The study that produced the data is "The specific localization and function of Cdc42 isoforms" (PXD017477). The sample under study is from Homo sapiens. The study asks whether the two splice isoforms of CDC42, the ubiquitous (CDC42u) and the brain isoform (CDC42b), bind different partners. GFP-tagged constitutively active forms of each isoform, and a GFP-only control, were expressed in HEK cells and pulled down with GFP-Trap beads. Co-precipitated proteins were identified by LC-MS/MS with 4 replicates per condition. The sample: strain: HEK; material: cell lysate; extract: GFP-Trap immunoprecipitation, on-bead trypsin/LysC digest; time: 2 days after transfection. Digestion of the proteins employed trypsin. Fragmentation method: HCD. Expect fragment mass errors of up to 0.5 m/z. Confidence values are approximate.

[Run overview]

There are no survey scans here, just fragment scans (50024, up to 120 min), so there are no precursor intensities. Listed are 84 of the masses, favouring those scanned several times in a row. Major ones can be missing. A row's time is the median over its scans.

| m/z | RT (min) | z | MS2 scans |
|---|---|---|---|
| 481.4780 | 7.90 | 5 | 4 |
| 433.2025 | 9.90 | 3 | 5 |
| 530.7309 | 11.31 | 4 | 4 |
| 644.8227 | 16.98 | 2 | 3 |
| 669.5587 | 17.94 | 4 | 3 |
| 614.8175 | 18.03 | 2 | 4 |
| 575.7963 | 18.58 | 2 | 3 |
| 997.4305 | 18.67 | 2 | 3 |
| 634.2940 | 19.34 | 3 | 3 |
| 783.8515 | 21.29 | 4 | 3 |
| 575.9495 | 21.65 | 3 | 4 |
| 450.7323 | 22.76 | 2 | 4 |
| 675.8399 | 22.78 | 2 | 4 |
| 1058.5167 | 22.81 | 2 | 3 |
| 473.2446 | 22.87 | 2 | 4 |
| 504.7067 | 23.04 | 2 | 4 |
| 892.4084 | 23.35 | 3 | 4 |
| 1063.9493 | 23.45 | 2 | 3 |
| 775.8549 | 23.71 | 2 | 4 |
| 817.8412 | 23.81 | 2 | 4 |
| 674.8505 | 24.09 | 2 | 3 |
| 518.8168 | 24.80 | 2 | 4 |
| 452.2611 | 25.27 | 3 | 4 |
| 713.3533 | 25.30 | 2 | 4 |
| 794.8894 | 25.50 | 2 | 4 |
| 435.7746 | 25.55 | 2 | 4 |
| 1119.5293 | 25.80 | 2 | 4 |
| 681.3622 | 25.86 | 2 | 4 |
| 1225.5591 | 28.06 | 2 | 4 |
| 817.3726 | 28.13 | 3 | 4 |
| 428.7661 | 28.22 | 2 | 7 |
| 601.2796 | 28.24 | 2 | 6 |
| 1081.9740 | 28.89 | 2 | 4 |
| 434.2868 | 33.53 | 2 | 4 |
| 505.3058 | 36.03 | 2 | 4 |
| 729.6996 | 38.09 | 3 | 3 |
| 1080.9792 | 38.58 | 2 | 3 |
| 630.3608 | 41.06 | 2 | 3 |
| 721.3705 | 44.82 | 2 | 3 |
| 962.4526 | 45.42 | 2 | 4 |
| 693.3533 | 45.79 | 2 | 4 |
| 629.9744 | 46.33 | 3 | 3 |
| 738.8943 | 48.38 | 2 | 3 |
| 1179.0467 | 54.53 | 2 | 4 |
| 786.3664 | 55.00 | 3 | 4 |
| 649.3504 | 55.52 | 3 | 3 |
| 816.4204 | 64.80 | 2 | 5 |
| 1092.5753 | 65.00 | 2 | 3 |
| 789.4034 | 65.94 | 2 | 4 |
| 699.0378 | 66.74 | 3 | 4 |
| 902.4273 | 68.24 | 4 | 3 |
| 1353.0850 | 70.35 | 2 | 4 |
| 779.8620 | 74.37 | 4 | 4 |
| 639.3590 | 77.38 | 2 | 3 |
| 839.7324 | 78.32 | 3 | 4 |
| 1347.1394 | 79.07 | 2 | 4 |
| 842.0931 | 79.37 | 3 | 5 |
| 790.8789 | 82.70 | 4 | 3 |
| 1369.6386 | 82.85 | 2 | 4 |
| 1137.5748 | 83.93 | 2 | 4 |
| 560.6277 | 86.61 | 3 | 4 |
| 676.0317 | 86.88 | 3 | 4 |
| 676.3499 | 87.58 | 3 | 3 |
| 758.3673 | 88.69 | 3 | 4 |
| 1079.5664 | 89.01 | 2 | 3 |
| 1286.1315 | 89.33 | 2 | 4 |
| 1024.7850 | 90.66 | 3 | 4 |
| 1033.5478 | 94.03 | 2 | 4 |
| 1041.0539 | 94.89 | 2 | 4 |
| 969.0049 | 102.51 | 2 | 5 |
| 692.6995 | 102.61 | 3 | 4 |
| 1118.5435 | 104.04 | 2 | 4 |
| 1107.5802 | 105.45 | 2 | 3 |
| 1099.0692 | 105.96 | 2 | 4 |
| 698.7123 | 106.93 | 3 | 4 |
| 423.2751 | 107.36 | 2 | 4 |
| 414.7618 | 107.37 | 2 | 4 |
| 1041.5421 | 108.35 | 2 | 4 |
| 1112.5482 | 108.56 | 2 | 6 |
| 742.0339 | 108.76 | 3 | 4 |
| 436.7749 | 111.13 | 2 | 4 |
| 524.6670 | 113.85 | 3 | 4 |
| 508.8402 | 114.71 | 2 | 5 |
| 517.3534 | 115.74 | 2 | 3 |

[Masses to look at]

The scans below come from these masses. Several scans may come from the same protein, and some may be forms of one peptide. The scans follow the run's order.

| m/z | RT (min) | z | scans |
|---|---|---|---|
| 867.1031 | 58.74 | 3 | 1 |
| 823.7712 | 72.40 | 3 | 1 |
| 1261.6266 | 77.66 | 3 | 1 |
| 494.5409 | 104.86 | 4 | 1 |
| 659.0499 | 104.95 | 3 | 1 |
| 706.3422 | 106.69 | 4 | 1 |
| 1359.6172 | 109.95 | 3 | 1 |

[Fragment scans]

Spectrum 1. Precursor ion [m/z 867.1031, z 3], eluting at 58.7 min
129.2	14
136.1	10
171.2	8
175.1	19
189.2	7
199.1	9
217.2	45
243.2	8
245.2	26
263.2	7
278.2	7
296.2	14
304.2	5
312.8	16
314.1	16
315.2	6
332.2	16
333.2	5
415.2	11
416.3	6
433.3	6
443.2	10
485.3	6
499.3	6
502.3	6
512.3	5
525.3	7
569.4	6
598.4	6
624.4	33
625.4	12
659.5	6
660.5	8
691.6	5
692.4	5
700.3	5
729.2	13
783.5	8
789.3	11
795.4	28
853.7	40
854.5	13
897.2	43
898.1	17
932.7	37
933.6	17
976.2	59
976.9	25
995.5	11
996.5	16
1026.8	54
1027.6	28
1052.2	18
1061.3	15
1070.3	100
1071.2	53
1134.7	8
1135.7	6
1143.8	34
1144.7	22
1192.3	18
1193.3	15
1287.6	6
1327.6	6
Peak identities:
* 175.1 = y1 +R
* 525.3 = y4 +PPR
* 263.2 = y4²⁺
* 624.4 = y5 +V
* 312.8 = y5²⁺
* 512.3 = y8²⁺ +HFD
* 499.3 = y13³⁺
* 853.7 = y15²⁺ +PL
* 569.4 = y15³⁺
* 897.2 = y16²⁺ +S
* 598.4 = y16³⁺
* 932.7 = y17²⁺ +A
* 976.2 = y18²⁺ +S
* 1026.8 = y19²⁺ +T
* 1070.3 = y20²⁺ +S
* 1143.8 = y21²⁺ +F
* 1192.3 = y22²⁺ +P
* 795.4 = y22³⁺
* 217.2 = b2 +ES
* 314.1 = b3 +P
* 1061.3 = y20-H2O²⁺
* 199.1 = b2-H2O
* 296.2 = b3-H2O
* 443.2 = b4-H2O
* 189.2 = a2
* 433.3 = a4
* 625.4 = y5 isotope
Peptide call: ESPFSTSASPLLSGSQHFDVPPRR, 0.99

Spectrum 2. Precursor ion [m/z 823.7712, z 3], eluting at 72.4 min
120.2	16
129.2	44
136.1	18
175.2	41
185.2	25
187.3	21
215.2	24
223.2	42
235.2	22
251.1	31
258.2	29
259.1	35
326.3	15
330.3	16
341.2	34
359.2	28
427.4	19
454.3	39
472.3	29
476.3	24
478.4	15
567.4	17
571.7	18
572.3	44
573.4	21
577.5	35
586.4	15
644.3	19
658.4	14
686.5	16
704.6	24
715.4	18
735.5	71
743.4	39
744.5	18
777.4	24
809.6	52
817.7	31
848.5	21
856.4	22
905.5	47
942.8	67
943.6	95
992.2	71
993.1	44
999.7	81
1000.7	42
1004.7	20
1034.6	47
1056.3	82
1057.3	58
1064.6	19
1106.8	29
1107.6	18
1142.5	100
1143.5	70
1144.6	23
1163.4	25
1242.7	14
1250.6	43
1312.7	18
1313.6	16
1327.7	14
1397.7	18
Peak identities:
* 175.2 = y1 +R
* 572.3 = y5
* 1142.5 = y11
* 1312.7 = y13 +AV
* 809.6 = y16²⁺ +PHA
* 942.8 = y19²⁺ +GPL
* 999.7 = y20²⁺ +L
* 1056.3 = y21²⁺ +L
* 1106.8 = y22²⁺ +T
* 1163.4 = y23²⁺ +L
* 258.2 = b3 +SGL
* 359.2 = b4 +T
* 472.3 = b5 +L
* 1327.7 = b14
* 341.2 = b4-H2O
* 454.3 = b5-H2O
* 567.4 = b6-H2O
* 817.7 = prec-H2O³⁺
* 573.4 = y5 isotope
* 1143.5 = y11 isotope
* 1313.6 = y13 isotope
Peptide call: SGLTLLGPLPHAAVPCSGPEPTAQR, 0.90

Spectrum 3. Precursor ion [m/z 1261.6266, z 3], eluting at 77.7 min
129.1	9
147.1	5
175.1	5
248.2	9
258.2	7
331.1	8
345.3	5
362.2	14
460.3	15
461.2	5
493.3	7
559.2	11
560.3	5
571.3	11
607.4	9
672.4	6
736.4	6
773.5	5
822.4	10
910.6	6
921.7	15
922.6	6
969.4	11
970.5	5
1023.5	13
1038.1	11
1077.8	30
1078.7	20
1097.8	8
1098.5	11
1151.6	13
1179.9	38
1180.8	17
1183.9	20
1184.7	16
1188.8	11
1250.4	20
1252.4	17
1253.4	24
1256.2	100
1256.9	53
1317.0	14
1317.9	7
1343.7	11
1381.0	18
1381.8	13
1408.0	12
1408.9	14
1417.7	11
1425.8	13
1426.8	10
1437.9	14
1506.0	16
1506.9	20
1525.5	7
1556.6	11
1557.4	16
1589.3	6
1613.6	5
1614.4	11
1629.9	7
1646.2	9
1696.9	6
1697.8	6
Peak identities:
* 147.1 = y1 +K
* 248.2 = y2 +T
* 362.2 = y3 +N
* 493.3 = y4 +M
* 607.4 = y5 +N
* 822.4 = y7 +SQ
* 969.4 = y8 +F
* 1098.5 = y9 +E
* 1425.8 = y12 +TIL
* 1077.8 = y18²⁺
* 1183.9 = y20²⁺ +PD
* 1252.4 = y21²⁺ +H
* 1317.0 = y22²⁺ +E
* 1381.0 = y23²⁺ +K
* 1506.0 = y25²⁺ +HL
* 1556.6 = y26²⁺ +T
* 1038.1 = y26³⁺
* 331.1 = b3 +MAQ
* 460.3 = b4 +E
* 559.2 = b5 +V
* 672.4 = b6 +L
* 773.5 = b7 +T
* 910.6 = b8 +H
* 1023.5 = b9 +L
* 1151.6 = b10 +K
* 1417.7 = b12 +EH
* 1629.9 = b14 +PD
* 1179.9 = b20²⁺
* 1408.0 = b24²⁺
* 1646.2 = b28²⁺
* 1097.8 = b28³⁺
* 129.1 = y1-H2O
* 345.3 = y3-NH3
* 175.1 = a2
* 461.2 = b4 isotope
* 560.3 = b5 isotope
* 970.5 = y8 isotope
* 1426.8 = y12 isotope
Peptide call: MAQEVLTHLKEHPDAWTRVDTILEFSQNMNTK, 0.99

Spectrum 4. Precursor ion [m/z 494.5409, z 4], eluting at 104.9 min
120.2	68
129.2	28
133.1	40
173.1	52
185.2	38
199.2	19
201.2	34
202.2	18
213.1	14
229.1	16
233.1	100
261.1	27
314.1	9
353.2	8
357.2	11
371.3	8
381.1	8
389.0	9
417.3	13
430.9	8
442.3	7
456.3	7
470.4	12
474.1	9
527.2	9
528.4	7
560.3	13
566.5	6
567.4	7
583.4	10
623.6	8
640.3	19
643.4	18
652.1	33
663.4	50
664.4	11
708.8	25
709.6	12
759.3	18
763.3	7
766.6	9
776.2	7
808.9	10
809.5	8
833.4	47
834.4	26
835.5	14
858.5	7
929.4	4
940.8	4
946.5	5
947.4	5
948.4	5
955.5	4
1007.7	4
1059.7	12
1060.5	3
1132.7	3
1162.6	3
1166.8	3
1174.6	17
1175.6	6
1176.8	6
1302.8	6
Peak identities:
* 663.4 = y5
* 776.2 = y6 +L
* 389.0 = y6²⁺
* 833.4 = y7 +G
* 417.3 = y7²⁺
* 946.5 = y8 +L
* 474.1 = y8²⁺
* 1059.7 = y9 +L
* 1174.6 = y10 +D
* 1302.8 = y11 +K
* 652.1 = y11²⁺
* 808.9 = y14²⁺ +TVI
* 858.5 = y15²⁺ +V
* 261.1 = b2 +FL
* 759.3 = y6-NH3
* 929.4 = y8-NH3
* 233.1 = a2
* 560.3 = y4 or b5
* 708.8 = y12²⁺ or b13²⁺
* 120.2 = immonium F
* 664.4 = y5 isotope
* 834.4 = y7 isotope
* 1060.5 = y9 isotope
* 1175.6 = y10 isotope
Peptide call: FLVTVIKDLLGLCEQKR, 0.90

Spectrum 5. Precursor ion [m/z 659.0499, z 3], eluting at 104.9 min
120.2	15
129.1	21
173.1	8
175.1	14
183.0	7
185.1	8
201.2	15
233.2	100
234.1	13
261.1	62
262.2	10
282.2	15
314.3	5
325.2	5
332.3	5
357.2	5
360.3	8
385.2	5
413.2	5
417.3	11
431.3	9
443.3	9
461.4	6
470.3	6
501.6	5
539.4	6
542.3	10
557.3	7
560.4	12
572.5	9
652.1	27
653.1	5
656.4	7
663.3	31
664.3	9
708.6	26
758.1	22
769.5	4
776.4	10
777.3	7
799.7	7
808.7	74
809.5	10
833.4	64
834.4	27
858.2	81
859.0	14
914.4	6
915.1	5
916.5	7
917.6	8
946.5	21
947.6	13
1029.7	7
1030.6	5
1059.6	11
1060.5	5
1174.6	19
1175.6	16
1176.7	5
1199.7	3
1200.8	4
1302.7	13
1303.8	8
The same neutral mass as scan 4, in a different charge state and at about the same time. Shared peaks include that scan's y7²⁺, y8, y9, y10, y11, y11²⁺, y14²⁺ and y15²⁺.
Peak identities:
* 175.1 = y1 +R
* 431.3 = y3 +QK
* 663.3 = y5 +CE
* 776.4 = y6 +L
* 833.4 = y7 +G
* 417.3 = y7²⁺
* 946.5 = y8 +L
* 1059.6 = y9 +L
* 1174.6 = y10 +D
* 1302.7 = y11 +K
* 652.1 = y11²⁺
* 758.1 = y13²⁺ +VI
* 808.7 = y14²⁺ +T
* 858.2 = y15²⁺ +V
* 914.4 = y16²⁺ +L
* 261.1 = b2 +FL
* 360.3 = b3 +V
* 461.4 = b4 +T
* 916.5 = b8
* 1029.7 = b9 +L
* 1199.7 = b11 +LG
* 413.2 = y3-H2O
* 443.3 = b4-H2O
* 233.2 = a2
* 542.3 = b5-H2O or y4-H2O
* 560.4 = y4 or b5
* 708.6 = y12²⁺ or b13²⁺
* 664.3 = y5 isotope
* 777.3 = y6 isotope
* 834.4 = y7 isotope
* 947.6 = y8 isotope
* 1030.6 = b9 isotope
* 1060.5 = y9 isotope
* 1175.6 = y10 isotope
* 1303.8 = y11 isotope
Peptide call: FLVTVIKDLLGLCEQKR, 0.90

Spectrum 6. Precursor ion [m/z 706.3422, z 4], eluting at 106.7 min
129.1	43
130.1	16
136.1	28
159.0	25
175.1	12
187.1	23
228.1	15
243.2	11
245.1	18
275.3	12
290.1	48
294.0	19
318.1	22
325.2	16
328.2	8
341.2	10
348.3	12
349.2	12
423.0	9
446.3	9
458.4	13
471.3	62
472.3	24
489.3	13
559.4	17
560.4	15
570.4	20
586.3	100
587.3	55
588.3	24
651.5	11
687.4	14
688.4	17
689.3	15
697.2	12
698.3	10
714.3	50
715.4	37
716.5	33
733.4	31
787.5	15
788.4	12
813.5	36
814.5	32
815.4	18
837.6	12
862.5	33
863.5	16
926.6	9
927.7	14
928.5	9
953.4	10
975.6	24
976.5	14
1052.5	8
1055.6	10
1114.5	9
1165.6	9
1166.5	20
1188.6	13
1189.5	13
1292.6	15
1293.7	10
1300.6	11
Peak identities:
* 275.3 = y2 +KK
* 471.3 = y4 +PV
* 570.4 = y5 +V
* 733.4 = y6 +Y
* 862.5 = y7 +E
* 975.6 = y8 +L
* 1292.6 = y11 +ADM
* 318.1 = b2 +MW
* 953.4 = b7
* 1300.6 = b10 +MCL
* 129.1 = y1-H2O
* 687.4 = y12-H2O²⁺
* 926.6 = y16-H2O²⁺
* 290.1 = a2
* 136.1 = immonium Y
* 159.0 = immonium W
* 472.3 = y4 isotope
* 863.5 = y7 isotope
* 976.5 = y8 isotope
* 1293.7 = y11 isotope
Peptide call: MWSYKEQMCLMVADMLEYVPVKK, 0.90

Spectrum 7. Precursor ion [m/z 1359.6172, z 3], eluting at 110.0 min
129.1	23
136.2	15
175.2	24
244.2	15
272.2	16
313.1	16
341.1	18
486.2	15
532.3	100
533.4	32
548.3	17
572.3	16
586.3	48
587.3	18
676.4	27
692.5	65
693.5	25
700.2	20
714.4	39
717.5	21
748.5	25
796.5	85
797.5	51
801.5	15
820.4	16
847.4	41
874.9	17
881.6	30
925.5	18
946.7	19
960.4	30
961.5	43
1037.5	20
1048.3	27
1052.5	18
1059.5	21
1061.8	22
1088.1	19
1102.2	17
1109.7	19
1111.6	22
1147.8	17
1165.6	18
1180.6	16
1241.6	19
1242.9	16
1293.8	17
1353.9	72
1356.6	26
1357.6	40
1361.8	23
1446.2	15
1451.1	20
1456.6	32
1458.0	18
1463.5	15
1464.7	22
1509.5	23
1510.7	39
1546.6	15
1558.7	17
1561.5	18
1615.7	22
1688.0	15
Peak identities:
* 175.2 = y1 +R
* 548.3 = y5
* 881.6 = y7 +FW
* 1241.6 = y11
* 1356.6 = y12 +D
* 1509.5 = y26²⁺
* 1558.7 = y27²⁺ +V
* 1615.7 = y28²⁺ +I
* 532.3 = b5
* 748.5 = b7 +TD
* 847.4 = b8 +V
* 960.4 = b9 +I
* 1059.5 = b10 +V
* 874.9 = b16²⁺
* 1048.3 = b19²⁺ +AEF
* 717.5 = y6-NH3
* 136.2 = immonium Y
* 533.4 = b5 isotope
Peptide call: YGSSHTDVIVTEDENTAEFFLQHVDSACVFWNASTR with an M+1 precursor, 0.80; YGSSHTDVIVTEDENTAEFFLQ[+0.9840]HVDSACVFWNASTR, 0.05; none of these, 0.15
Either deamidation, or the instrument picked a heavier isotope.

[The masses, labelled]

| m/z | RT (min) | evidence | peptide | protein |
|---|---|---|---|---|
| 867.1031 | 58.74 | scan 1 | ESPFSTSASPLLSGSQHFDVPPRR | XPO1 |
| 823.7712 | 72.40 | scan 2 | SGLTLLGPLPHAAVPCSGPEPTAQR | ESPNL |
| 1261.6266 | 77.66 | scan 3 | MAQEVLTHLKEHPDAWTRVDTILEFSQNMNTK | XPO1 |
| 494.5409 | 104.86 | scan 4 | FLVTVIKDLLGLCEQKR | XPO1 |
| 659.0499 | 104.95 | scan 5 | FLVTVIKDLLGLCEQKR | XPO1 |
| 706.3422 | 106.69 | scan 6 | MWSYKEQMCLMVADMLEYVPVKK | NUP160 |
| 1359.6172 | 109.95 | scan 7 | YGSSHTDVIVTEDENTAEFFLQHVDSACVFWNASTR with an M+1 precursor (uncertain) | ALDH18A1 |

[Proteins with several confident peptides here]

- Scans 1, 3, 4 and 5: 3 peptides of Exportin-1 (XPO1, O14980). These scans cover residues 45-76, 383-406 and 516-532 of its 1071 residues.